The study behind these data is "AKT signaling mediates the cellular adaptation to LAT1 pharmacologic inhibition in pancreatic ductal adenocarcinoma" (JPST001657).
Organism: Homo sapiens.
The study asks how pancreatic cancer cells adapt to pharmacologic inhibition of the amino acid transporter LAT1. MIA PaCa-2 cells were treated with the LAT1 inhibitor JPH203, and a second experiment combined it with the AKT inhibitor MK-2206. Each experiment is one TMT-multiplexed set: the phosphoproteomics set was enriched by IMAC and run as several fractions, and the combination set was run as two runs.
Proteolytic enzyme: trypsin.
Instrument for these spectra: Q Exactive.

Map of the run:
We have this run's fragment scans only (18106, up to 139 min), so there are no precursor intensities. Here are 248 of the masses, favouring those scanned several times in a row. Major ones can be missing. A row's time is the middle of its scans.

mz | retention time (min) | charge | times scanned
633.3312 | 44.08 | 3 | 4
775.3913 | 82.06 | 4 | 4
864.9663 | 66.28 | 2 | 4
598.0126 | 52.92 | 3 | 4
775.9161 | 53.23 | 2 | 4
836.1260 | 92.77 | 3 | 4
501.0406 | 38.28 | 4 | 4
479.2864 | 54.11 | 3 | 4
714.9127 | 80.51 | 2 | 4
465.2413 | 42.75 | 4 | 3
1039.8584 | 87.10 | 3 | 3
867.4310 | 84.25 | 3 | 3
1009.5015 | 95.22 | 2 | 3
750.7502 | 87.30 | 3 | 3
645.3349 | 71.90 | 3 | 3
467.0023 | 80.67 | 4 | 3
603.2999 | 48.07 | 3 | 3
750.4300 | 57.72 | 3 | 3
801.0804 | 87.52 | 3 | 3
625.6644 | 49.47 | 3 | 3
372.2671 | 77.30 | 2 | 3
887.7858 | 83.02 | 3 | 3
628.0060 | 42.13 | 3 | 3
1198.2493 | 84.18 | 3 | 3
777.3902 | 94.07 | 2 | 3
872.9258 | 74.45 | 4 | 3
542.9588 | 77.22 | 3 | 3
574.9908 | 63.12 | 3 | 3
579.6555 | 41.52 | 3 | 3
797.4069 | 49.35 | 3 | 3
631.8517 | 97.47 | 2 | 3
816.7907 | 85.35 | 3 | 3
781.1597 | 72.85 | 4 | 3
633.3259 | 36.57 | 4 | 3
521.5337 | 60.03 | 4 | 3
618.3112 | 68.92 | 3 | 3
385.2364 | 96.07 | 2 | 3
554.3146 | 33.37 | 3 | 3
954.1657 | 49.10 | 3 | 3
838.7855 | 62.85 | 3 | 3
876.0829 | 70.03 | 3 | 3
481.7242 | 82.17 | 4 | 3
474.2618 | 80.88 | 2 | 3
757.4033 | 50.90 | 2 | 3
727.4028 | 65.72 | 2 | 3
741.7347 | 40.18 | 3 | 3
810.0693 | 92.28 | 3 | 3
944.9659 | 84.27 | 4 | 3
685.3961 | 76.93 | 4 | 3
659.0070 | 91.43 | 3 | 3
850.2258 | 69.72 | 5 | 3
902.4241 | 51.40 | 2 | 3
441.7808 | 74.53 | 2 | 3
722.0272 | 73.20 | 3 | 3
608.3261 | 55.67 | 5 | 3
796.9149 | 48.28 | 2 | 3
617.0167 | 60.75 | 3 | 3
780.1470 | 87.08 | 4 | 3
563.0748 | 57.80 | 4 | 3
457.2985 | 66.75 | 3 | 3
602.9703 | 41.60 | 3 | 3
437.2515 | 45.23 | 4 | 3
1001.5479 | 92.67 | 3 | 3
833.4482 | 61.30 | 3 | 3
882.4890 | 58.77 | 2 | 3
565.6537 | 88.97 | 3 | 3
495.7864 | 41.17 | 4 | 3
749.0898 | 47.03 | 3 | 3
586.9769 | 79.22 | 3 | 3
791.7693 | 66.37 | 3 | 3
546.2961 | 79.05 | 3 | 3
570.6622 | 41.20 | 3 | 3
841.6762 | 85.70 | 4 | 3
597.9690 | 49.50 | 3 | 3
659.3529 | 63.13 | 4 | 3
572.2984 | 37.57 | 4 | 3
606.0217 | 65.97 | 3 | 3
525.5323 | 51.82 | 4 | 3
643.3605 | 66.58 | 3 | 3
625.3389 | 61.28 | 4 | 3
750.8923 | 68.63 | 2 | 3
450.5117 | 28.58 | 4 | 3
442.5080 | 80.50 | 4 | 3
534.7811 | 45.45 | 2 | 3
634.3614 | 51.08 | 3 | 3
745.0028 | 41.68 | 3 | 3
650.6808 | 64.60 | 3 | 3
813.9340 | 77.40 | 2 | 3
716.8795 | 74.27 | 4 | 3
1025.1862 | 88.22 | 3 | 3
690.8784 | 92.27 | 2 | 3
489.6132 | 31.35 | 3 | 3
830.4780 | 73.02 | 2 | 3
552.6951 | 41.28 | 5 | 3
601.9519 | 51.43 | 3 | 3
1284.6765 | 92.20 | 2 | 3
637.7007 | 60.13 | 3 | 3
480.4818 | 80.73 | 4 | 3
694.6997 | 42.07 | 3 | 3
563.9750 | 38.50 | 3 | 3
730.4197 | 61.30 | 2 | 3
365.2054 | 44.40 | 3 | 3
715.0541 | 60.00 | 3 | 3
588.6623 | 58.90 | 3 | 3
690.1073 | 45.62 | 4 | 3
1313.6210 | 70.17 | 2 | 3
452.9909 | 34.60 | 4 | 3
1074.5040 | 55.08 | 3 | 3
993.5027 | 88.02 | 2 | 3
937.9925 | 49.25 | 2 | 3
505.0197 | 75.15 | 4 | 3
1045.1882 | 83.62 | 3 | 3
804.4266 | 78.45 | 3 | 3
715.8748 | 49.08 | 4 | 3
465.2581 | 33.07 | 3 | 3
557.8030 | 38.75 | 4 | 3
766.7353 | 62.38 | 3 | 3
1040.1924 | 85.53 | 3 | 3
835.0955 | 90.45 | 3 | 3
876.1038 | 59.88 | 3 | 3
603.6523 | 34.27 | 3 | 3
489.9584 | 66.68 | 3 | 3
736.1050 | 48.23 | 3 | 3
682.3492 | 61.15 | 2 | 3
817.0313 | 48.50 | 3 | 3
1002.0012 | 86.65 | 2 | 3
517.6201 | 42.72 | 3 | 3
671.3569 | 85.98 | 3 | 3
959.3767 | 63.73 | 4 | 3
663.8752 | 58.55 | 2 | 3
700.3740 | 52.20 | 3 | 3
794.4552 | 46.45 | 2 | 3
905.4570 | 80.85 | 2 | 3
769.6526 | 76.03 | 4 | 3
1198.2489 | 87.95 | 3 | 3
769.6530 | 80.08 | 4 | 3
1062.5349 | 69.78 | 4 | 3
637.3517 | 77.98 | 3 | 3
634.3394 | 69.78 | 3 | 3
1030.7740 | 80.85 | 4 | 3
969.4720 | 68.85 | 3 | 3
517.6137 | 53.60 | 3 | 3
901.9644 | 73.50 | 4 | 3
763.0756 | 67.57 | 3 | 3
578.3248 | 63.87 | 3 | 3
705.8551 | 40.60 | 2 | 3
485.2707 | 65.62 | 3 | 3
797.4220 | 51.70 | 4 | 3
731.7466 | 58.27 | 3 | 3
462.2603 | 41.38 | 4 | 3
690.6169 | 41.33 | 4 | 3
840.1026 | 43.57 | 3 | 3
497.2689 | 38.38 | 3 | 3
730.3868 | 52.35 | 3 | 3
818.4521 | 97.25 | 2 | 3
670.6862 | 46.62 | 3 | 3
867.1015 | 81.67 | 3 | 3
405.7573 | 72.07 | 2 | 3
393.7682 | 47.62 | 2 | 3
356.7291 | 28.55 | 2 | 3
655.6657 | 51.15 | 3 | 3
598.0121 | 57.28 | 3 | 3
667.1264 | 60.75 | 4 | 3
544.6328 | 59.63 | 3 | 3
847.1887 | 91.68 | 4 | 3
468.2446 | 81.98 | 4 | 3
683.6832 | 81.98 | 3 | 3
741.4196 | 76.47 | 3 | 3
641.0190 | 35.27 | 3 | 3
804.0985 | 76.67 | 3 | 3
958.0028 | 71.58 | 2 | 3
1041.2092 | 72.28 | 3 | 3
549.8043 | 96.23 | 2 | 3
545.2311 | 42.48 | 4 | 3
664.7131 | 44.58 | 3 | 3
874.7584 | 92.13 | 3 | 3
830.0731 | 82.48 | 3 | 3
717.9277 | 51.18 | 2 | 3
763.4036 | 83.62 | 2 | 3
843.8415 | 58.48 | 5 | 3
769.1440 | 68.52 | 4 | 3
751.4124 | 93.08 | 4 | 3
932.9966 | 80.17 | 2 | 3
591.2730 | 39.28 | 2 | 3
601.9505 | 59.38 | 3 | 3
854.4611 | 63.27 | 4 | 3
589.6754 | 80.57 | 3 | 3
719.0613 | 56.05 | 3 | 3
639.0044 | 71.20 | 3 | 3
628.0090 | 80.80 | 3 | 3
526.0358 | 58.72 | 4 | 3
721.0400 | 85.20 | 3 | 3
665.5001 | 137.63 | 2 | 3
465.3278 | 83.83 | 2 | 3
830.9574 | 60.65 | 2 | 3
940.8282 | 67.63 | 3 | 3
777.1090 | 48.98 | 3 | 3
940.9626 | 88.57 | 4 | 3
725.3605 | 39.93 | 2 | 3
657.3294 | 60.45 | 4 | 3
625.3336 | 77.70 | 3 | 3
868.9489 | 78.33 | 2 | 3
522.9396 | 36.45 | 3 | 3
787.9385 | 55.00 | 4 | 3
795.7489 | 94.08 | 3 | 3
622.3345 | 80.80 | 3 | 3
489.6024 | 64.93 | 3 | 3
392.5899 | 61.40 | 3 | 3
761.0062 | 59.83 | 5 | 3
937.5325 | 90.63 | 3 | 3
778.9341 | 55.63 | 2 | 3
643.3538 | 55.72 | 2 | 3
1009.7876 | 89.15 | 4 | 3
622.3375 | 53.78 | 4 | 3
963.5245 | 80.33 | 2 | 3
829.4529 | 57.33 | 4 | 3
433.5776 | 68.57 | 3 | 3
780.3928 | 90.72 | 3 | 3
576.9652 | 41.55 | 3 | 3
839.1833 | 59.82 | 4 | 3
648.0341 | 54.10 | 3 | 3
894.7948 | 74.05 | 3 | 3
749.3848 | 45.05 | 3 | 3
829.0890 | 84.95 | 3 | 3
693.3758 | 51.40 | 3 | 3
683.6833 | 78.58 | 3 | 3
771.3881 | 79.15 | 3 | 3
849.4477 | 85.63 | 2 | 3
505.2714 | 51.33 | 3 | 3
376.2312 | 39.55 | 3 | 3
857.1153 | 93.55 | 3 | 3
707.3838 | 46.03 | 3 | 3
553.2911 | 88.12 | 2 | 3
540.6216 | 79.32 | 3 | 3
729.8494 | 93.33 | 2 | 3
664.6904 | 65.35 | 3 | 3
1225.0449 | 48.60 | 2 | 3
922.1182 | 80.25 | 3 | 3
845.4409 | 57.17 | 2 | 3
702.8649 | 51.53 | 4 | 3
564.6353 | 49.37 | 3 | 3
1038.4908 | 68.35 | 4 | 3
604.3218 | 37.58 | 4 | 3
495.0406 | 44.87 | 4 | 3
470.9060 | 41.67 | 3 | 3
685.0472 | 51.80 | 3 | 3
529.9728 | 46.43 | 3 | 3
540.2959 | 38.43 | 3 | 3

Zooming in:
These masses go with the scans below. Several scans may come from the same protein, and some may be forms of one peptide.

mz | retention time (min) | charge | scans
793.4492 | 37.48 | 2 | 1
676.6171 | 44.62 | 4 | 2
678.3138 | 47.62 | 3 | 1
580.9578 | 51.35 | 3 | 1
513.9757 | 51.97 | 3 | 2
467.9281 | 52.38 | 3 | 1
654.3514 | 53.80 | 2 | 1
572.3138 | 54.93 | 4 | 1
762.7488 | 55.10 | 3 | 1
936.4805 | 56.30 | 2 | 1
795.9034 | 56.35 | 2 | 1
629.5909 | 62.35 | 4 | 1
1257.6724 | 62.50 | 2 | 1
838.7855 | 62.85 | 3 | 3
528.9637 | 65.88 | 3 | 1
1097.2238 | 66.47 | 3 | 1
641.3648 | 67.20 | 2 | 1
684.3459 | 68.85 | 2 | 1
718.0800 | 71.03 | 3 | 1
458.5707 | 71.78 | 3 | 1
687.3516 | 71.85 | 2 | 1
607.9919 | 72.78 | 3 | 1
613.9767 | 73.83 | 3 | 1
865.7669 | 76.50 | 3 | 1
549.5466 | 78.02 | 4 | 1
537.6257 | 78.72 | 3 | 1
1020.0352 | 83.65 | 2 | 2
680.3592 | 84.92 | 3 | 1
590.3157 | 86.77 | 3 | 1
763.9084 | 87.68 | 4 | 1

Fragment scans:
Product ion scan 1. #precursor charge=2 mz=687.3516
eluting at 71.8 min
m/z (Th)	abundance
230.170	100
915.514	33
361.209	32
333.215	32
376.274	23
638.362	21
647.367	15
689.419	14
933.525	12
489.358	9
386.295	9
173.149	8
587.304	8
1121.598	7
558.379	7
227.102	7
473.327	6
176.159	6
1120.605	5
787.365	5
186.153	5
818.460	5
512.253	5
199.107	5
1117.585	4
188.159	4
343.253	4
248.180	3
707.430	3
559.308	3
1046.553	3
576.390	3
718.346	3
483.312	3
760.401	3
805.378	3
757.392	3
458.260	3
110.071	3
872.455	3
Putative IDs:
* [+229.1629]-MPEMS[+79.9663]IK[+229.1629], probability 0.99
From: Neuroblast differentiation-associated protein AHNAK (AHNAK, Q09666)
Matched peaks:
  199.11 internal PE-28
  227.10 internal PE
  230.17 tag ion
  333.22 a1
  361.21 b1
  376.27 y1
  458.26 b2
  489.36 y2
  558.38 y3-98
  559.31 a3
  587.30 b3
  638.36 precursor-98(2+)
  689.42 y4-98
  718.35 b4
  787.37 b5-98
  818.46 y5-98
  915.51 y6-98

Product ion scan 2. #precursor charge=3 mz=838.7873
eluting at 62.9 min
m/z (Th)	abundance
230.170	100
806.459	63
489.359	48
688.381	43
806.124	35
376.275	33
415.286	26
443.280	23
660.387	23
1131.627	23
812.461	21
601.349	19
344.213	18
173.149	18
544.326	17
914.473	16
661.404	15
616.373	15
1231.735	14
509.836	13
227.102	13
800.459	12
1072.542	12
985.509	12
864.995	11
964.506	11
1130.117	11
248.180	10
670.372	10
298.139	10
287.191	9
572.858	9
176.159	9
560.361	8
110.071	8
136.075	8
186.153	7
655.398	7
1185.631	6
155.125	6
Putative IDs:
* [+229.1629]-GGVTGSPEASISGS[+79.9663]K[+229.1629]GDLK[+229.1629], probability 0.95
From: Neuroblast differentiation-associated protein AHNAK (AHNAK, Q09666)
Matched peaks:
  227.10 internal PE
  230.17 tag ion
  287.19 b1
  298.14 internal PEA
  344.21 b2
  376.28 y1
  415.29 a3
  443.28 b3
  489.36 y2
  509.84 y5(2+)
  544.33 b4
  572.86 y7-98(2+)
  601.35 b5
  616.37 y8-98(2+)
  660.39 a6
  661.40 y4
  670.37 b6-18
  688.38 b6
  806.12 precursor-98(3+)
  806.46 precursor-98(3+) M+1
  865.00 y13-98(2+)
  914.47 b8
  964.51 b17-98(2+)
  985.51 b9
  1072.54 b10
  1185.63 b11
  1231.74 y8-98

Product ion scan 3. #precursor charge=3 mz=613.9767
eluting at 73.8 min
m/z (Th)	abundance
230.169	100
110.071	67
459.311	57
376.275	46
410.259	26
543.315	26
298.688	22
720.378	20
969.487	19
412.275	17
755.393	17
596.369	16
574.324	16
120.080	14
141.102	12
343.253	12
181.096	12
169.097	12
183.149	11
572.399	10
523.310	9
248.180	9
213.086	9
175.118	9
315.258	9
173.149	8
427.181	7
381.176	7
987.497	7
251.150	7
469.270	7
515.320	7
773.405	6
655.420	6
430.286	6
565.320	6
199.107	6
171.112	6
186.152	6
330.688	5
Putative IDs:
* [+229.1629]-IS[+79.9663]MPDVDLHM[+15.9949]K[+229.1629], probability 0.99
From: Neuroblast differentiation-associated protein AHNAK (AHNAK, Q09666)
Matched peaks:
  110.07 imm H
  230.17 tag ion
  298.69 y3-64(2+)
  315.26 a1
  330.69 y3(2+)
  343.25 b1
  376.28 y1
  412.28 b2-98
  427.18 internal PDVD
  459.31 y2-64
  523.31 y2
  543.32 b3-98
  596.37 y3-64
  755.39 b5-98
  969.49 b7-98

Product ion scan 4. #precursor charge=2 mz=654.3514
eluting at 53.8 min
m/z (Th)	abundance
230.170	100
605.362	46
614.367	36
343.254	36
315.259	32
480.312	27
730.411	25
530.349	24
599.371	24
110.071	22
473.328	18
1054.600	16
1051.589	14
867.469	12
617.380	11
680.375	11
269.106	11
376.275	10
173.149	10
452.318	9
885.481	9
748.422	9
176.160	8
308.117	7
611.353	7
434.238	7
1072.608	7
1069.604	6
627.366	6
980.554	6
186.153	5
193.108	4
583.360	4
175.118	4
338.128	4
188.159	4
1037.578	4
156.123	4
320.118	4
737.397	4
Putative IDs:
* [+229.1629]-IHMS[+79.9663]GPK[+229.1629], probability 0.99
From: Neuroblast differentiation-associated protein AHNAK (AHNAK, Q09666)
Matched peaks:
  110.07 imm H
  230.17 tag ion
  269.11 internal HM
  315.26 a1
  343.25 b1
  376.28 y1
  434.24 y6-98(2+)
  452.32 a2
  473.33 y2
  480.31 b2
  530.35 y3
  583.36 a3
  599.37 y4-98
  605.36 precursor-98(2+)
  611.35 b3
  680.38 b4-98
  730.41 y5-98
  737.40 b5-98
  867.47 y6-98

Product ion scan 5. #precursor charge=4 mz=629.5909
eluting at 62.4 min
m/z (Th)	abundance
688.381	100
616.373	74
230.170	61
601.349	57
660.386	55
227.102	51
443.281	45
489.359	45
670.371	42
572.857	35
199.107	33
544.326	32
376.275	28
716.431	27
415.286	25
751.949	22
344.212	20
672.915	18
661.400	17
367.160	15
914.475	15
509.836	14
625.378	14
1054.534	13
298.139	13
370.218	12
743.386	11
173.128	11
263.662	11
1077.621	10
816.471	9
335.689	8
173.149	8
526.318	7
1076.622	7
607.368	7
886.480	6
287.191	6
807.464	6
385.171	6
Putative IDs:
* [+229.1629]-GGVTGSPEASISGS[+79.9663]K[+229.1629]GDLK[+229.1629] via the M+1 peak, probability 0.95
From: Neuroblast differentiation-associated protein AHNAK (AHNAK, Q09666)
Matched peaks:
  199.11 internal PE-28
  227.10 internal PE
  230.17 tag ion
  287.19 b1
  298.14 internal PEA
  344.21 b2
  376.28 y1
  385.17 internal SPEA
  415.29 a3
  443.28 b3
  489.36 y2
  509.84 y5(2+)
  526.32 b4-18
  544.33 b4
  572.86 y7-98(2+)
  601.35 b5
  616.37 y8-98(2+)
  660.39 a6
  661.40 y4
  670.37 b6-18
  672.92 y9-98(2+)
  688.38 b6
  716.43 y10-98(2+)
  743.39 y18(3+)
  751.95 y11-98(2+)
  816.47 y12-98(2+)
  886.48 a8
  914.48 b8
  1054.53 b10-18

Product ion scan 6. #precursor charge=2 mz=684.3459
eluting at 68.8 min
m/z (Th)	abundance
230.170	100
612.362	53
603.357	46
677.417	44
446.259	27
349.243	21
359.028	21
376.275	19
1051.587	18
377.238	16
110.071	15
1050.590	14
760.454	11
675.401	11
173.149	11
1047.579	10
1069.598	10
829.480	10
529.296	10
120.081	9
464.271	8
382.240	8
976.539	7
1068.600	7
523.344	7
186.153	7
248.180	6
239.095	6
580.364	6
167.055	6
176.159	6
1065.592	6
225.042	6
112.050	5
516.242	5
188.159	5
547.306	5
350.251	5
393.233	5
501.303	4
Putative IDs:
* [+229.1629]-FS[+79.9663]M[+15.9949]PGFK[+229.1629], probability 0.99
From: Neuroblast differentiation-associated protein AHNAK (AHNAK, Q09666)
Matched peaks:
  120.08 imm F
  230.17 tag ion
  349.24 a1
  376.28 y1
  377.24 b1
  446.26 b2-98
  516.24 a2
  523.34 y2
  580.36 y3
  677.42 y4
  760.45 y5-64

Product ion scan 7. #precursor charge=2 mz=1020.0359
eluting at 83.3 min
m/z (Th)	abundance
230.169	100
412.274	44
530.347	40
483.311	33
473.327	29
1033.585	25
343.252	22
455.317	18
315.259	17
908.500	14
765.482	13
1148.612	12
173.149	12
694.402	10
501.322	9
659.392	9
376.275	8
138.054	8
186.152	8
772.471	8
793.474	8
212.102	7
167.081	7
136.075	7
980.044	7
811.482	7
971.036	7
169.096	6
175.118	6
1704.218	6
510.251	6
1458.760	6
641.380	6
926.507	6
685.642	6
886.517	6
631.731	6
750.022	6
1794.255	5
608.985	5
Putative IDs:
* [+229.1629]-IS[+79.9663]APNVDFNLEGPK[+229.1629], probability 0.99
From: Neuroblast differentiation-associated protein AHNAK (AHNAK, Q09666)
Matched peaks:
  169.10 internal AP
  212.10 internal PN
  230.17 tag ion
  315.26 a1
  343.25 b1
  376.28 y1
  412.27 b2-98
  455.32 y2-18
  473.33 y2
  483.31 b3-98
  510.25 b2
  530.35 y3
  641.38 y4-18
  659.39 y4
  694.40 b5-98
  772.47 y5
  793.47 b6-98
  886.52 y6
  908.50 b7-98
  971.04 precursor-98(2+)
  1033.59 y7
  1148.61 y8
  1458.76 y11

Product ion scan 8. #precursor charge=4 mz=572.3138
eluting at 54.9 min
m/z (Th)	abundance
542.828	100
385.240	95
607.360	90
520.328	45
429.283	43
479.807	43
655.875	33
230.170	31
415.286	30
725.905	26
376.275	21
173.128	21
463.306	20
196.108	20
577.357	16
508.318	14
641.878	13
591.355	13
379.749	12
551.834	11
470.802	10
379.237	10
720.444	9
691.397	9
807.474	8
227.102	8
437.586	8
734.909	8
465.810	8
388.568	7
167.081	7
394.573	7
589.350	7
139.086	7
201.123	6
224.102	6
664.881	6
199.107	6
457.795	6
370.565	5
Putative IDs:
* [+229.1629]-GK[+229.1629]GGVTGS[+79.9663]PEASISGSK[+229.1629], probability 0.98
From: Neuroblast differentiation-associated protein AHNAK (AHNAK, Q09666)
Matched peaks:
  173.13 internal VT-28
  199.11 internal PE-28
  201.12 internal VT
  227.10 internal PE
  230.17 tag ion
  376.28 y1
  379.75 b4(2+)
  415.29 internal K[+229.1629]G
  429.28 b5(2+)
  463.31 y2
  470.80 b6-18(2+)
  479.81 b6(2+)
  508.32 b7(2+)
  520.33 y3
  542.83 b8-98(2+)
  589.35 y4-18
  591.36 b9-98(2+)
  607.36 y4
  655.88 b10-98(2+)
  691.40 b11-98(2+)
  720.44 y5
  734.91 b12-98(2+)
  807.47 y6

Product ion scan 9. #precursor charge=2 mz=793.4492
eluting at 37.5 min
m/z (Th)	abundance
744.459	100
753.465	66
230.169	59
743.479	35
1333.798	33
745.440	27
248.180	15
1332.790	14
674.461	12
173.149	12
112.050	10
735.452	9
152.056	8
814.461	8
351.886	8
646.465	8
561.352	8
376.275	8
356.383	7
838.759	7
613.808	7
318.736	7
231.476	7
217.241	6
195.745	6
Putative IDs:
* [+229.1629]-SK[+229.1629]S[+79.9663]PSGQK[+229.1629], probability 0.99
From: RNA-binding protein 12 (RBM12, Q9NTZ6)
Matched peaks:
  230.17 tag ion
  376.28 y1
  561.35 y3
  646.47 a2
  674.46 b2
  743.48 b3-98
  744.46 precursor-98(2+)
  745.44 y5
  814.46 y6-98

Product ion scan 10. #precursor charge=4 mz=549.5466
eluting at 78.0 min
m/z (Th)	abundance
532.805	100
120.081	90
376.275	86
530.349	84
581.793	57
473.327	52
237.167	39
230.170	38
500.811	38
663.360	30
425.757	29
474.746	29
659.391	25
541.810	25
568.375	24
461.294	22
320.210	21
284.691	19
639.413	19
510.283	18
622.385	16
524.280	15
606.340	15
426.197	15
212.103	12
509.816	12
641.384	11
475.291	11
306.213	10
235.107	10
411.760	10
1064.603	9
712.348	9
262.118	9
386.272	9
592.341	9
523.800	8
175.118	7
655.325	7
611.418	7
Against scan 7, this peptide measures about 156.10 Da heavier. Recurring here: scan 7's y1, y2, y3 and y4.
Putative IDs:
* [+229.1629]-RIS[+79.9663]APNVDFNLEGPK[+229.1629], probability 0.99
From: Neuroblast differentiation-associated protein AHNAK (AHNAK, Q09666)
Matched peaks:
  120.08 imm F
  212.10 internal PN
  230.17 tag ion
  237.17 y2(2+)
  262.12 internal FN
  284.69 b3-98(2+)
  320.21 b4-98(2+)
  376.28 y1
  386.27 b1
  425.76 b6-98(2+)
  426.20 internal PNVD
  473.33 y2
  474.75 b6(2+)
  475.29 b7-98(2+)
  524.28 b7(2+)
  530.35 y3
  532.81 b8-98(2+)
  568.38 b3-98
  581.79 b8(2+)
  606.34 b9-98(2+)
  639.41 b4-98
  641.38 y4-18
  655.33 b9(2+)
  659.39 y4
  663.36 b10-98(2+)
  712.35 b10(2+)
  1064.60 b8-98

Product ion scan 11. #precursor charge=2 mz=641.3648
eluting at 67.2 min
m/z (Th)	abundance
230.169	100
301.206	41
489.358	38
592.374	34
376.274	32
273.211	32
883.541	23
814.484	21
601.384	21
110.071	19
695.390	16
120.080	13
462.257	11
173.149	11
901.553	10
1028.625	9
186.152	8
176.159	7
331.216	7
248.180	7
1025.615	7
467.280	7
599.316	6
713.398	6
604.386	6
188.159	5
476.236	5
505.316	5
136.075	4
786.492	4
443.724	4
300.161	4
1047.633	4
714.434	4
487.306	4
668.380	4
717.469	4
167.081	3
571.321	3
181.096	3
Putative IDs:
* [+229.1629]-APS[+79.9663]LDIK[+229.1629], probability 0.99
From: Neuroblast differentiation-associated protein AHNAK (AHNAK, Q09666)
Matched peaks:
  230.17 tag ion
  273.21 a1
  301.21 b1
  376.27 y1
  467.28 b3-98
  489.36 y2
  592.37 precursor-98(2+)
  604.39 y3
  695.39 b5-98
  717.47 y4
  786.49 y5-98
  883.54 y6-98

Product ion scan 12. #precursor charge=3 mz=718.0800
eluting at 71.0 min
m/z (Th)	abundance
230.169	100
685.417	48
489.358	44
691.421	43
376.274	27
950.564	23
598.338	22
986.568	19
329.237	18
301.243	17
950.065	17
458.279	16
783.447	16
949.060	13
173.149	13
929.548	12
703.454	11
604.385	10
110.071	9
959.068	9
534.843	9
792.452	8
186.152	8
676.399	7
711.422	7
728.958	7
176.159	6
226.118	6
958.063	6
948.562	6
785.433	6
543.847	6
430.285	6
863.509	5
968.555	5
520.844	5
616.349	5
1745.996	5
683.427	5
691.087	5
Putative IDs:
* [+229.1629]-VEGT[+79.9663]LK[+229.1629]GPEVDLK[+229.1629], probability 0.99
From: Neuroblast differentiation-associated protein AHNAK (AHNAK, Q09666)
Matched peaks:
  230.17 tag ion
  301.24 a1
  329.24 b1
  376.27 y1
  430.29 a2
  458.28 b2
  489.36 y2
  534.84 b6-98(2+)
  598.34 b4-98
  604.39 y3
  676.40 b9-98(2+)
  685.42 precursor-98(3+)
  703.45 y4
  711.42 b5-98
  728.96 y9(2+)
  783.45 b11-98(2+)
  863.51 y12-98(2+)
  929.55 y6
  968.56 y7-18
  986.57 y7

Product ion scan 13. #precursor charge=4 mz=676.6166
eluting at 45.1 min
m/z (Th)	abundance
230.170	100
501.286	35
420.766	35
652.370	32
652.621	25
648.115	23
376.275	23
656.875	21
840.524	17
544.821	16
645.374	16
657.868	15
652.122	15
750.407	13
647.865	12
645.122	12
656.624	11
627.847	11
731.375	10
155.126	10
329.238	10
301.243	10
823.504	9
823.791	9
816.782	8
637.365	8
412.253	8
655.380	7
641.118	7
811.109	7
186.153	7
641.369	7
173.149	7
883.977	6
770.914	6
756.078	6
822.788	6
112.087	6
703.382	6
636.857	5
Putative IDs:
* [+229.1629]-VGDTEK[+229.1629]PEPERS[+79.9663]PPNRK[+229.1629], probability 0.99
From: Splicing factor C9orf78 (C9orf78, Q9NZ63)
Matched peaks:
  112.09 imm R-17
  230.17 tag ion
  301.24 a1
  329.24 b1
  376.28 y1
  412.25 y5-17(2+)
  420.77 y5(2+)
  501.29 b3
  544.82 b6(2+)
  652.12 precursor-98(4+)
  652.37 precursor-98(4+) M+1
  652.62 precursor-98(4+) M+2
  657.87 b8(2+)
  703.38 a5
  731.38 b5
  770.91 b10(2+)
  823.50 y5-17
  840.52 y5

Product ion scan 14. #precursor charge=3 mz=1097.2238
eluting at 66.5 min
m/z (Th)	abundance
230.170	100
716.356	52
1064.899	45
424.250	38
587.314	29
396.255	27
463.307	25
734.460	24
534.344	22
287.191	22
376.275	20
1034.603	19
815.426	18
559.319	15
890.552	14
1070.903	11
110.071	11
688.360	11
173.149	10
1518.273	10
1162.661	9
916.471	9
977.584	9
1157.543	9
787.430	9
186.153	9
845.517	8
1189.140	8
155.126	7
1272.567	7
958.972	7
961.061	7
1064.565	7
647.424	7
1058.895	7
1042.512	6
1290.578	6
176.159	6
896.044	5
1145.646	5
Putative IDs:
* [+229.1629]-GHYEVTGS[+79.9663]DDETGK[+229.1629]LQGSGVSLASK[+229.1629], probability 0.60
* [+229.1629]-GHYEVTGSDDET[+79.9663]GK[+229.1629]LQGSGVSLASK[+229.1629], probability 0.35
Localization is not certain.
From: Neuroblast differentiation-associated protein AHNAK (AHNAK, Q09666)
Matched peaks (best match):
  110.07 imm H
  230.17 tag ion
  287.19 b1
  376.28 y1
  396.26 a2
  424.25 b2
  463.31 y2
  534.34 y3
  559.32 a3
  587.31 b3
  647.42 y4
  688.36 a4
  716.36 b4
  734.46 y5
  787.43 a5
  815.43 b5
  845.52 y13(2+)
  890.55 y7
  896.04 y14(2+)
  916.47 b6
  958.97 b14-98(2+)
  977.58 y8
  1034.60 y9
  1042.51 b8-98
  1064.57 precursor-98(3+)
  1157.54 b9-98
  1162.66 y10
  1189.14 y20-98(2+)
  1272.57 b10-98

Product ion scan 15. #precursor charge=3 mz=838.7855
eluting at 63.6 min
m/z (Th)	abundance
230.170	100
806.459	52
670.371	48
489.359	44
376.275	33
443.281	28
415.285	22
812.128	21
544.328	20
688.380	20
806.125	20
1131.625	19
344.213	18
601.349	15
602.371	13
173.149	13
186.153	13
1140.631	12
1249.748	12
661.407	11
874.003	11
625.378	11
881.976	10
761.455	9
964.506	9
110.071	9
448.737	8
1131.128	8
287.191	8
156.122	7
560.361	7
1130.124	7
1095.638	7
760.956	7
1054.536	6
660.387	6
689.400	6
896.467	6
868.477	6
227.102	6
Same precursor as scan 2. A modification may sit on another residue here, which would move the fragments between the two sites. The peaks in common include scan 2's b1, b2, b3, b4, b5, y1, y2 and y4.
Putative IDs:
* [+229.1629]-GGVTGS[+79.9663]PEASISGSK[+229.1629]GDLK[+229.1629], probability 0.99
From: Neuroblast differentiation-associated protein AHNAK (AHNAK, Q09666)
Matched peaks:
  227.10 internal PE
  230.17 tag ion
  287.19 b1
  344.21 b2
  376.28 y1
  415.29 a3
  443.28 b3
  489.36 y2
  544.33 b4
  601.35 b5
  625.38 y8(2+)
  661.41 y4
  670.37 b6-98
  760.96 y11(2+)
  761.46 y11(2+) M+1
  806.13 precursor-98(3+)
  806.46 precursor-98(3+) M+1
  874.00 y13(2+)
  896.47 b8-98
  964.51 b17-98(2+)
  1054.54 b10-98
  1249.75 y8

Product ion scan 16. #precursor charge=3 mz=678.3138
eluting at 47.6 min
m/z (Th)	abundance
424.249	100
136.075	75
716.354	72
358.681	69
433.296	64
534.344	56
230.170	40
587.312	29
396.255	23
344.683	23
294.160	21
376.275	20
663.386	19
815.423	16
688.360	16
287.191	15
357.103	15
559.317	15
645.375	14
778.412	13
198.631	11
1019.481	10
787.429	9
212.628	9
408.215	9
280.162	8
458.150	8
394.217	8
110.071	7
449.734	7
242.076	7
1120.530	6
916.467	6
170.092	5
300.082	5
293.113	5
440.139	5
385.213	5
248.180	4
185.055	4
Putative IDs:
* [+229.1629]-GHYEVTGS[+79.9663]DDETGK[+229.1629], probability 0.80
* [+229.1629]-GHYEVT[+79.9663]GSDDETGK[+229.1629], probability 0.20
Localization is not certain.
From: Neuroblast differentiation-associated protein AHNAK (AHNAK, Q09666)
Matched peaks (best match):
  110.07 imm H
  136.08 imm Y
  212.63 b2(2+)
  230.17 tag ion
  287.19 b1
  293.11 internal YE
  294.16 b3(2+)
  358.68 b4(2+)
  376.28 y1
  396.26 a2
  408.22 b5(2+)
  424.25 b2
  433.30 y2
  449.73 b6-18(2+)
  534.34 y3
  559.32 a3
  587.31 b3
  645.38 y4-18
  663.39 y4
  688.36 a4
  716.35 b4
  778.41 y5
  787.43 a5
  815.42 b5
  916.47 b6
  1019.48 y8-98
  1120.53 y9-98

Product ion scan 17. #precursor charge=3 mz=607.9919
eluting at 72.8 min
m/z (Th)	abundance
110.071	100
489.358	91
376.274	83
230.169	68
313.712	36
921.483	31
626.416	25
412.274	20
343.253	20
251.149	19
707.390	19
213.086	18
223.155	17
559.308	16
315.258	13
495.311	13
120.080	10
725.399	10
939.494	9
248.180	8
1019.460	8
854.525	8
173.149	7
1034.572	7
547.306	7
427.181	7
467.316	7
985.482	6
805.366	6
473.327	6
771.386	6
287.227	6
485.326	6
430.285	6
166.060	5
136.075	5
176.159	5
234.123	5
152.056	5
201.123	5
Putative IDs:
* [+229.1629]-IS[+79.9663]M[+15.9949]PDVDLHLK[+229.1629], probability 0.99
From: Neuroblast differentiation-associated protein AHNAK (AHNAK, Q09666)
Matched peaks:
  110.07 imm H
  213.09 internal PD
  223.16 internal LH-28
  230.17 tag ion
  251.15 internal LH
  313.71 y3(2+)
  315.26 a1
  343.25 b1
  376.27 y1
  412.27 b2-98
  427.18 internal PDVD
  489.36 y2
  559.31 b3-98
  626.42 y3
  771.39 b5-98
  805.37 b5-64
  854.53 y5
  985.48 b7-98
  1019.46 b7-64

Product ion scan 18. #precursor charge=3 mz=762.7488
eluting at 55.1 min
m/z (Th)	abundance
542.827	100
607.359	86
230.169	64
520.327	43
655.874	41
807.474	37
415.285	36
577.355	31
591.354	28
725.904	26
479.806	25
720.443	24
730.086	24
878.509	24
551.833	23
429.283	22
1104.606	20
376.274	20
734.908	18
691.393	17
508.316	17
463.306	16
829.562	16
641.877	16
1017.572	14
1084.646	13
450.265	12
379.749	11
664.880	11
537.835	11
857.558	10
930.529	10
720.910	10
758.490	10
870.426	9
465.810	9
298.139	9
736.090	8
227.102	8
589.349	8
The same neutral mass as scan 8, in a different charge state and at about the same time. Recurring here: that scan's b6(2+), b7(2+), y1, y2, y3, y4, y5 and y6.
Putative IDs:
* [+229.1629]-GK[+229.1629]GGVTGS[+79.9663]PEASISGSK[+229.1629], probability 0.99
From: Neuroblast differentiation-associated protein AHNAK (AHNAK, Q09666)
Matched peaks:
  227.10 internal PE
  230.17 tag ion
  298.14 internal PEA
  376.27 y1
  379.75 b4(2+)
  415.29 internal K[+229.1629]G
  429.28 b5(2+)
  463.31 y2
  479.81 b6(2+)
  508.32 b7(2+)
  520.33 y3
  542.83 b8-98(2+)
  589.35 y4-18
  591.35 b9-98(2+)
  607.36 y4
  655.87 b10-98(2+)
  691.39 b11-98(2+)
  720.44 y5
  730.09 precursor-98(3+)
  734.91 b12-98(2+)
  758.49 b4
  807.47 y6
  829.56 a5
  857.56 b5
  878.51 y7
  1084.65 b8-98
  1104.61 y9

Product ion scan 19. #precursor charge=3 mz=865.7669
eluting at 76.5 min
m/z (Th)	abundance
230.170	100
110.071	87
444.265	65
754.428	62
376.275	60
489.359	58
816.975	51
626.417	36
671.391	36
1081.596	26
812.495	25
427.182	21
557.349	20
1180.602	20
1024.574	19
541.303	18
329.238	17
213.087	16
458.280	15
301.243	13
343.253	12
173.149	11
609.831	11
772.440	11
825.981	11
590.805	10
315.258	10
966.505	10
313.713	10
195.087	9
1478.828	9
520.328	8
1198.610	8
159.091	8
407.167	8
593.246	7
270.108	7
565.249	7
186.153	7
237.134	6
Putative IDs:
* [+229.1629]-VDINT[+79.9663]PDVDVHGPDWHLK[+229.1629], probability 0.90
From: Neuroblast differentiation-associated protein AHNAK (AHNAK, Q09666)
Matched peaks:
  110.07 imm H
  159.09 imm W
  195.09 internal HG
  213.09 internal PD
  230.17 tag ion
  237.13 internal VH
  270.11 internal GPD
  301.24 a1
  313.71 y3(2+)
  329.24 b1
  376.28 y1
  407.17 internal HGPD
  427.18 internal PDVD
  444.27 b2
  489.36 y2
  541.30 y7(2+)
  557.35 b3
  609.83 y8(2+)
  626.42 y3
  671.39 b4
  754.43 b5-98
  812.50 y4
  966.51 b7-98
  1024.57 y6
  1081.60 y7
  1180.60 b9-98

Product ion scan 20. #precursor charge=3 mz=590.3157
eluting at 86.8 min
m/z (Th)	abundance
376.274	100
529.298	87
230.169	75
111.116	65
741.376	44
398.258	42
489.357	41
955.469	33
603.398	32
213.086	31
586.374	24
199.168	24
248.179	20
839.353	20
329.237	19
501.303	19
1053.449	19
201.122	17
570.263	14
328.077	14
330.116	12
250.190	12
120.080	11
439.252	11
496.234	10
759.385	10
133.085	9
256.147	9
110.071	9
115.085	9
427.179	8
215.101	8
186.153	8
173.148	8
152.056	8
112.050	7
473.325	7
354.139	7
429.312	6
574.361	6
Putative IDs:
* [+229.1629]-VS[+79.9663]MPDVDLNLK[+229.1629], probability 0.99
From: Neuroblast differentiation-associated protein AHNAK (AHNAK, Q09666)
Matched peaks:
  213.09 internal PD
  215.10 internal DV
  230.17 tag ion
  329.24 b1
  376.27 y1
  398.26 b2-98
  427.18 internal PDVD
  489.36 y2
  496.23 b2
  529.30 b3-98
  586.37 y3-17
  603.40 y3
  741.38 b5-98
  839.35 b5
  955.47 b7-98
  1053.45 b7

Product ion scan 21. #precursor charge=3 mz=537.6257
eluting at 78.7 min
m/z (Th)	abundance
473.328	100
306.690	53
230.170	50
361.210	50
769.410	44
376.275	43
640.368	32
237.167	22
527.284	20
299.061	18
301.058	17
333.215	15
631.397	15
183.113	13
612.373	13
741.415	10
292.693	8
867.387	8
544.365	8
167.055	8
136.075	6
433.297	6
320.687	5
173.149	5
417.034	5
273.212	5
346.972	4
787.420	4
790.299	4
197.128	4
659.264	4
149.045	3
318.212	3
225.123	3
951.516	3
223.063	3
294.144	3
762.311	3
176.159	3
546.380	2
Putative IDs:
* [+229.1629]-MPS[+79.9663]LEISAPK[+229.1629], probability 0.99
From: Neuroblast differentiation-associated protein AHNAK (AHNAK, Q09666)
Matched peaks:
  230.17 tag ion
  237.17 y2(2+)
  333.22 a1
  361.21 b1
  376.28 y1
  473.33 y2
  527.28 b3-98
  544.37 y3
  631.40 y4
  640.37 b4-98
  769.41 b5-98
  867.39 b5

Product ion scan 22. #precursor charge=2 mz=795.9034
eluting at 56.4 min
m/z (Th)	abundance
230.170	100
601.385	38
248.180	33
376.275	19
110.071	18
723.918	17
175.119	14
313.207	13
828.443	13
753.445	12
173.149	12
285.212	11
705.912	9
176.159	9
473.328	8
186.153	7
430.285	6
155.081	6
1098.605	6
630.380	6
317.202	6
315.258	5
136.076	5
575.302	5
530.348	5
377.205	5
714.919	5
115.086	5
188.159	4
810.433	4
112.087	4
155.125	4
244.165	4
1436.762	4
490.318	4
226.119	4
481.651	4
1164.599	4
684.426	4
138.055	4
Putative IDs:
* [+229.1629]-M[+15.9949]PTFST[+79.9663]PGAK[+229.1629], probability 0.80
* [+229.1629]-M[+15.9949]PTFS[+79.9663]TPGAK[+229.1629], probability 0.15
Localization is not certain.
From: Neuroblast differentiation-associated protein AHNAK (AHNAK, Q09666)
Matched peaks (best match):
  230.17 tag ion
  376.28 y1
  377.21 b1
  430.29 y2-17
  575.30 b3
  601.39 y4
  684.43 y5-98

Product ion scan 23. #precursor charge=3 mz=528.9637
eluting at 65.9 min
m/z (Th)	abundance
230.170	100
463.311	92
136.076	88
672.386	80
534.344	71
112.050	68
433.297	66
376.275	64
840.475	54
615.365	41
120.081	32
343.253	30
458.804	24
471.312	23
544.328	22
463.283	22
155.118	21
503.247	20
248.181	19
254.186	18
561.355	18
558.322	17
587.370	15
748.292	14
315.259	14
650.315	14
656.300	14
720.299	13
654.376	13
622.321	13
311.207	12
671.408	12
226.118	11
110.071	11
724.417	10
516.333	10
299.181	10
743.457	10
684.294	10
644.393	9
Putative IDs:
* [+229.1629]-LQGSGVS[+79.9663]LASK[+229.1629], probability 0.99
From: Neuroblast differentiation-associated protein AHNAK (AHNAK, Q09666)
Matched peaks:
  230.17 tag ion
  315.26 a1
  343.25 b1
  376.28 y1
  463.31 y2
  471.31 b2
  516.33 y3-18
  534.34 y3
  587.37 a4
  615.37 b4
  644.39 a5
  654.38 b5-18
  672.39 b5
  840.48 b7-98

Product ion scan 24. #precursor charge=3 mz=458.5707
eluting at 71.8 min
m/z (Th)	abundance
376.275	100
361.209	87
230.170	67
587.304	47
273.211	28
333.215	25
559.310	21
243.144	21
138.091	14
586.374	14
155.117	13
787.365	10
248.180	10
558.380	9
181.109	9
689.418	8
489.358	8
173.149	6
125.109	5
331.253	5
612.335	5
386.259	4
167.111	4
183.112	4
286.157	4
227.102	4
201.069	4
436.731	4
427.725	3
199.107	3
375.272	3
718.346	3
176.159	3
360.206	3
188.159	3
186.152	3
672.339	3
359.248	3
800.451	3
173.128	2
Same neutral mass as scan 1, at another charge and at about the same time. Recurring here: that scan's b1, b3, b4, y1 and y2.
Putative IDs:
* [+229.1629]-MPEMS[+79.9663]IK[+229.1629], probability 0.99
From: Neuroblast differentiation-associated protein AHNAK (AHNAK, Q09666)
Matched peaks:
  199.11 internal PE-28
  227.10 internal PE
  230.17 tag ion
  333.22 a1
  359.25 y1-17
  361.21 b1
  376.28 y1
  489.36 y2
  558.38 y3-98
  559.31 a3
  587.30 b3
  689.42 y4-98
  718.35 b4
  787.37 b5-98

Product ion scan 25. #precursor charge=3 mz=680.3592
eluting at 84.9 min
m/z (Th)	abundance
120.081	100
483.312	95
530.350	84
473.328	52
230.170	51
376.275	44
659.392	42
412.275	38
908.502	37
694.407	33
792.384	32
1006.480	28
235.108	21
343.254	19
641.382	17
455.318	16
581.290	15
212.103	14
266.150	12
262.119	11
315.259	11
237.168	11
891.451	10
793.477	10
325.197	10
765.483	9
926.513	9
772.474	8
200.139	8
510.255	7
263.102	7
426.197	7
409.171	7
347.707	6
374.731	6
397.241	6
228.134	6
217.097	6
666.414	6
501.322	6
Same neutral mass as scan 7, in a different charge state, but 2 min later. The peaks in common include scan 7's b1, b2, y1, y2, y3, y4 and y5.
Putative IDs:
* [+229.1629]-IS[+79.9663]APNVDFNLEGPK[+229.1629], probability 0.99
From: Neuroblast differentiation-associated protein AHNAK (AHNAK, Q09666)
Matched peaks:
  120.08 imm F
  200.14 internal NL-28
  212.10 internal PN
  228.13 internal NL
  230.17 tag ion
  235.11 internal DF-28
  237.17 y2(2+)
  262.12 internal FN
  263.10 internal DF
  315.26 a1
  343.25 b1
  376.28 y1
  412.28 b2-98
  426.20 internal PNVD
  455.32 y2-18
  473.33 y2
  483.31 b3-98
  510.26 b2
  530.35 y3
  581.29 b3
  641.38 y4-18
  659.39 y4
  694.41 b5-98
  772.47 y5
  792.38 b5
  793.48 b6-98
  891.45 b6
  908.50 b7-98
  1006.48 b7

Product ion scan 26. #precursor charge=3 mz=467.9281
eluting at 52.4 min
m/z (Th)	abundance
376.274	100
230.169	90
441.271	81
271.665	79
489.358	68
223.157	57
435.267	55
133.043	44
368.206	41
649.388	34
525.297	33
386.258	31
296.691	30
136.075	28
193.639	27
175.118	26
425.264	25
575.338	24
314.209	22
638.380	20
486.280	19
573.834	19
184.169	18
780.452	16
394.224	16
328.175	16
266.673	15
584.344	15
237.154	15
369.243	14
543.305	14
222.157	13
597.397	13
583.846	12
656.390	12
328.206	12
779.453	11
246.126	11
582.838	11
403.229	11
Putative IDs:
* [+229.1629]-RSS[+79.9663]LC[+57.0215]LK[+229.1629], probability 0.90
* [+229.1629]-RS[+79.9663]SLC[+57.0215]LK[+229.1629], probability 0.10
Localization is not certain.
From: AT-rich interactive domain-containing protein 4B (ARID4B, Q4LE39)
Matched peaks (best match):
  133.04 imm C(cam)
  193.64 b1(2+)
  230.17 tag ion
  237.15 b2(2+)
  271.67 b3-98(2+)
  328.21 b4-98(2+)
  376.27 y1
  435.27 precursor-98(3+)
  489.36 y2
  649.39 y3

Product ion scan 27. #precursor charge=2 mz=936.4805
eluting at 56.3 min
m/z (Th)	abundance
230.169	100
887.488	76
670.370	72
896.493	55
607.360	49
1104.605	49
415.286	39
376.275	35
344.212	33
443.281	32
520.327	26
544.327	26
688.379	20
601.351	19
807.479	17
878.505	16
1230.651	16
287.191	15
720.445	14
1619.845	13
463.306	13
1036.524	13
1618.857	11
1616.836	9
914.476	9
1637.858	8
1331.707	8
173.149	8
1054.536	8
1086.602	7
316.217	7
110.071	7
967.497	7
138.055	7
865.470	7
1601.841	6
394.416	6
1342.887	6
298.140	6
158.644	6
Compared with scan 18, the neutral mass is about 414.28 Da lighter. The peaks in common include that scan's y1, y2, y3, y4, y5, y6, y7 and y9. Shifted by that mass: scan 18's b4 to 344.21 (b2 here), b5 to 443.28 (b3 here).
Putative IDs:
* [+229.1629]-GGVTGS[+79.9663]PEASISGSK[+229.1629], probability 0.99
From: Neuroblast differentiation-associated protein AHNAK (AHNAK, Q09666)
Matched peaks:
  230.17 tag ion
  287.19 b1
  298.14 internal PEA
  316.22 a2
  344.21 b2
  376.28 y1
  415.29 a3
  443.28 b3
  463.31 y2
  520.33 y3
  544.33 b4
  601.35 b5
  607.36 y4
  670.37 b6-98
  720.45 y5
  807.48 y6
  878.51 y7
  887.49 precursor-98(2+)
  967.50 b9-98
  1054.54 b10-98
  1086.60 y9-18
  1104.61 y9
  1230.65 y11-98
  1331.71 y12-98

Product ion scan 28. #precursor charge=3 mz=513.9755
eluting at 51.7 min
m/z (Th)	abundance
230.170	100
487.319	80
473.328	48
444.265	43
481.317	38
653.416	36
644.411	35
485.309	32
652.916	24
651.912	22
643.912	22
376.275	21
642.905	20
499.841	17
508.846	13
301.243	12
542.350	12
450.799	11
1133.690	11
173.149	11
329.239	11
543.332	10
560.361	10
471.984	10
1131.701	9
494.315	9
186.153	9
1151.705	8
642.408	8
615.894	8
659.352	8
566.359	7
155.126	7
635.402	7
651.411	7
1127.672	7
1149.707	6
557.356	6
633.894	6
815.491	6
Putative IDs:
* [+229.1629]-VDVK[+229.1629]S[+79.9663]PK[+229.1629], probability 0.99
From: Neuroblast differentiation-associated protein AHNAK (AHNAK, Q09666)
Matched peaks:
  230.17 tag ion
  301.24 a1
  329.24 b1
  376.28 y1
  444.27 b2
  450.80 b4(2+)
  473.33 y2
  481.32 precursor-98(3+)
  485.31 b5-98(2+)
  499.84 y5-98(2+)
  542.35 y3-98
  543.33 b3
  557.36 y6-98(2+)

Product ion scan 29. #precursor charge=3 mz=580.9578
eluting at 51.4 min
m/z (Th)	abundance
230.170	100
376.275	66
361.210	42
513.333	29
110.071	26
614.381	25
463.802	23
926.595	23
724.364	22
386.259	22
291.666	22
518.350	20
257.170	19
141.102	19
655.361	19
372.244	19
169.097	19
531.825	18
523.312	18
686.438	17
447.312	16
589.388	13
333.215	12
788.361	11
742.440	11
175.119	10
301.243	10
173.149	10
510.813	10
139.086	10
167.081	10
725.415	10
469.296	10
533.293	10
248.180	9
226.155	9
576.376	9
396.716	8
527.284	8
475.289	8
Putative IDs:
* [+229.1629]-MPS[+79.9663]M[+15.9949]NIQTHK[+229.1629], probability 0.99
From: Neuroblast differentiation-associated protein AHNAK (AHNAK, Q09666)
Matched peaks:
  110.07 imm H
  230.17 tag ion
  257.17 y2(2+)
  333.22 a1
  361.21 b1
  376.28 y1
  513.33 y2
  527.28 b3-98
  614.38 y3
  725.42 y4-17
  742.44 y4
  788.36 b5-98

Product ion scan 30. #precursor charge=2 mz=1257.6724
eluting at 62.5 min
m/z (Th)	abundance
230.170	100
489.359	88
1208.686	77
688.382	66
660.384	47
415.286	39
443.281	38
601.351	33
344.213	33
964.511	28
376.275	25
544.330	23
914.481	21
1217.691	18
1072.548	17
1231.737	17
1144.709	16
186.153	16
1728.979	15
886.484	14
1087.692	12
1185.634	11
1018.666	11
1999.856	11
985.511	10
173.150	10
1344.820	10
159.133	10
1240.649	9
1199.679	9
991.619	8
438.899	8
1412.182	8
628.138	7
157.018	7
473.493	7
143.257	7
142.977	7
The same neutral mass as scan 15, at another charge. A modification may sit on another residue here, which would move the fragments between the two sites. Shared peaks include scan 15's b2, b3, b4, b5, y1 and y2.
Putative IDs:
* [+229.1629]-GGVTGSPEASISGS[+79.9663]K[+229.1629]GDLK[+229.1629], probability 0.95
* [+229.1629]-GGVTGSPEASIS[+79.9663]GSK[+229.1629]GDLK[+229.1629], probability 0.05
Localization is not certain.
From: Neuroblast differentiation-associated protein AHNAK (AHNAK, Q09666)
Matched peaks (best match):
  230.17 tag ion
  344.21 b2
  376.28 y1
  415.29 a3
  443.28 b3
  489.36 y2
  544.33 b4
  601.35 b5
  660.38 a6
  688.38 b6
  886.48 a8
  914.48 b8
  964.51 b17-98(2+)
  985.51 b9
  1018.67 y5
  1072.55 b10
  1087.69 y6-98
  1144.71 y7-98
  1185.63 b11
  1208.69 precursor-98(2+)
  1231.74 y8-98
  1344.82 y9-98
  1728.98 y13-98

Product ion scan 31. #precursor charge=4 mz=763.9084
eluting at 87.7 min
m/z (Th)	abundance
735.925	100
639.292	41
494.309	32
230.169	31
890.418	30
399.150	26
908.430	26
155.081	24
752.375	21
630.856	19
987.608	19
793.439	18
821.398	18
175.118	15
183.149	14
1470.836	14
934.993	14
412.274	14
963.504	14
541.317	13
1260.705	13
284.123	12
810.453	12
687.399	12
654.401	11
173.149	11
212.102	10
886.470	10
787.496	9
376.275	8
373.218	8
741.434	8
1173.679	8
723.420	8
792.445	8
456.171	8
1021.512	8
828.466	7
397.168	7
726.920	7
Putative IDs:
* [+229.1629]-LS[+79.9663]EFNQSEK[+229.1629]IFSLTPNIVYQR via the M+1 peak, probability 0.45
* something unlisted, probability 0.55
From: Zinc finger protein 426 (ZNF426, Q9BUY5), if the peptide is right
Matched peaks:
  175.12 y1
  230.17 tag ion
  412.27 b2-98
  541.32 b3-98
  639.29 b3
  792.45 y6

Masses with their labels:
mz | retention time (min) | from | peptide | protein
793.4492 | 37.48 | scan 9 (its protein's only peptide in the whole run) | [+229.1629]-SK[+229.1629]S[+79.9663]PSGQK[+229.1629] | RBM12 (rests on one peptide)
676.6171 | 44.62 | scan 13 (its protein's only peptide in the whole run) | [+229.1629]-VGDTEK[+229.1629]PEPERS[+79.9663]PPNRK[+229.1629] | C9orf78 (rests on one peptide)
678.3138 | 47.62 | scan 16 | [+229.1629]-GHYEVTGS[+79.9663]DDETGK[+229.1629] (site uncertain) | AHNAK
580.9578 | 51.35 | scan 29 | [+229.1629]-MPS[+79.9663]M[+15.9949]NIQTHK[+229.1629] | AHNAK
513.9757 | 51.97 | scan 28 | [+229.1629]-VDVK[+229.1629]S[+79.9663]PK[+229.1629] | AHNAK
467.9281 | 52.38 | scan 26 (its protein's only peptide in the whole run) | [+229.1629]-RSS[+79.9663]LC[+57.0215]LK[+229.1629] (site uncertain) | ARID4B (rests on one peptide)
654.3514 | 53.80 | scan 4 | [+229.1629]-IHMS[+79.9663]GPK[+229.1629] | AHNAK
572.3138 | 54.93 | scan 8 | [+229.1629]-GK[+229.1629]GGVTGS[+79.9663]PEASISGSK[+229.1629] | AHNAK
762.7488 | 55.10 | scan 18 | [+229.1629]-GK[+229.1629]GGVTGS[+79.9663]PEASISGSK[+229.1629] | AHNAK
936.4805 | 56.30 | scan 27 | [+229.1629]-GGVTGS[+79.9663]PEASISGSK[+229.1629] | AHNAK
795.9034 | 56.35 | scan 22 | [+229.1629]-M[+15.9949]PTFST[+79.9663]PGAK[+229.1629] (site uncertain) | AHNAK
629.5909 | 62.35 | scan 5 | [+229.1629]-GGVTGSPEASISGS[+79.9663]K[+229.1629]GDLK[+229.1629] via the M+1 peak | AHNAK
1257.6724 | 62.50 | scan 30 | [+229.1629]-GGVTGSPEASISGS[+79.9663]K[+229.1629]GDLK[+229.1629] (site uncertain) | AHNAK
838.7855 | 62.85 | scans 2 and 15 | [+229.1629]-GGVTGS[+79.9663]PEASISGSK[+229.1629]GDLK[+229.1629] | AHNAK
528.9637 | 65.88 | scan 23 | [+229.1629]-LQGSGVS[+79.9663]LASK[+229.1629] | AHNAK
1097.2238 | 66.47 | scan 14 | [+229.1629]-GHYEVTGS[+79.9663]DDETGK[+229.1629]LQGSGVSLASK[+229.1629] (site uncertain) | AHNAK
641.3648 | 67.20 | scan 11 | [+229.1629]-APS[+79.9663]LDIK[+229.1629] | AHNAK
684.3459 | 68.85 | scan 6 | [+229.1629]-FS[+79.9663]M[+15.9949]PGFK[+229.1629] | AHNAK
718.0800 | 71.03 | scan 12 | [+229.1629]-VEGT[+79.9663]LK[+229.1629]GPEVDLK[+229.1629] | AHNAK
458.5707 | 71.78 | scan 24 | [+229.1629]-MPEMS[+79.9663]IK[+229.1629] | AHNAK
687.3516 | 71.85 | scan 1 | [+229.1629]-MPEMS[+79.9663]IK[+229.1629] | AHNAK
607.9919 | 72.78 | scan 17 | [+229.1629]-IS[+79.9663]M[+15.9949]PDVDLHLK[+229.1629] | AHNAK
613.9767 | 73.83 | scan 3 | [+229.1629]-IS[+79.9663]MPDVDLHM[+15.9949]K[+229.1629] | AHNAK
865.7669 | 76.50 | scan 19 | [+229.1629]-VDINT[+79.9663]PDVDVHGPDWHLK[+229.1629] | AHNAK
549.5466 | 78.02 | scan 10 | [+229.1629]-RIS[+79.9663]APNVDFNLEGPK[+229.1629] | AHNAK
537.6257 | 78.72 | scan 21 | [+229.1629]-MPS[+79.9663]LEISAPK[+229.1629] | AHNAK
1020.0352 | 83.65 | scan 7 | [+229.1629]-IS[+79.9663]APNVDFNLEGPK[+229.1629] | AHNAK
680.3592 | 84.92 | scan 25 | [+229.1629]-IS[+79.9663]APNVDFNLEGPK[+229.1629] | AHNAK
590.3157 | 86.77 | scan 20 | [+229.1629]-VS[+79.9663]MPDVDLNLK[+229.1629] | AHNAK
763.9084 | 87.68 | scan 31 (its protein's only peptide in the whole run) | [+229.1629]-LS[+79.9663]EFNQSEK[+229.1629]IFSLTPNIVYQR via the M+1 peak (only a guess) | ZNF426, if the peptide is right (rests on one peptide)

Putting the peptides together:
- Scans 1, 2, 3, 4, 5, 6, 7, 8, 10, 11, 12, 14, 15, 16, 17, 18, 19, 20, 21, 22, 23, 24, 25, 27, 28, 29 and 30: 21 peptides of Neuroblast differentiation-associated protein AHNAK (AHNAK, Q09666). These scans cover residues 633-642, 818-828, 885-891, 946-956, 1441-1447, 1569-1578, 1781-1791, 3324-3330, 4762-4779, 4874-4886, 4906-4915, 5028-5034, 5073-5079, 5446-5460, 5724-5744 and 5834-5858 of its 5890 residues.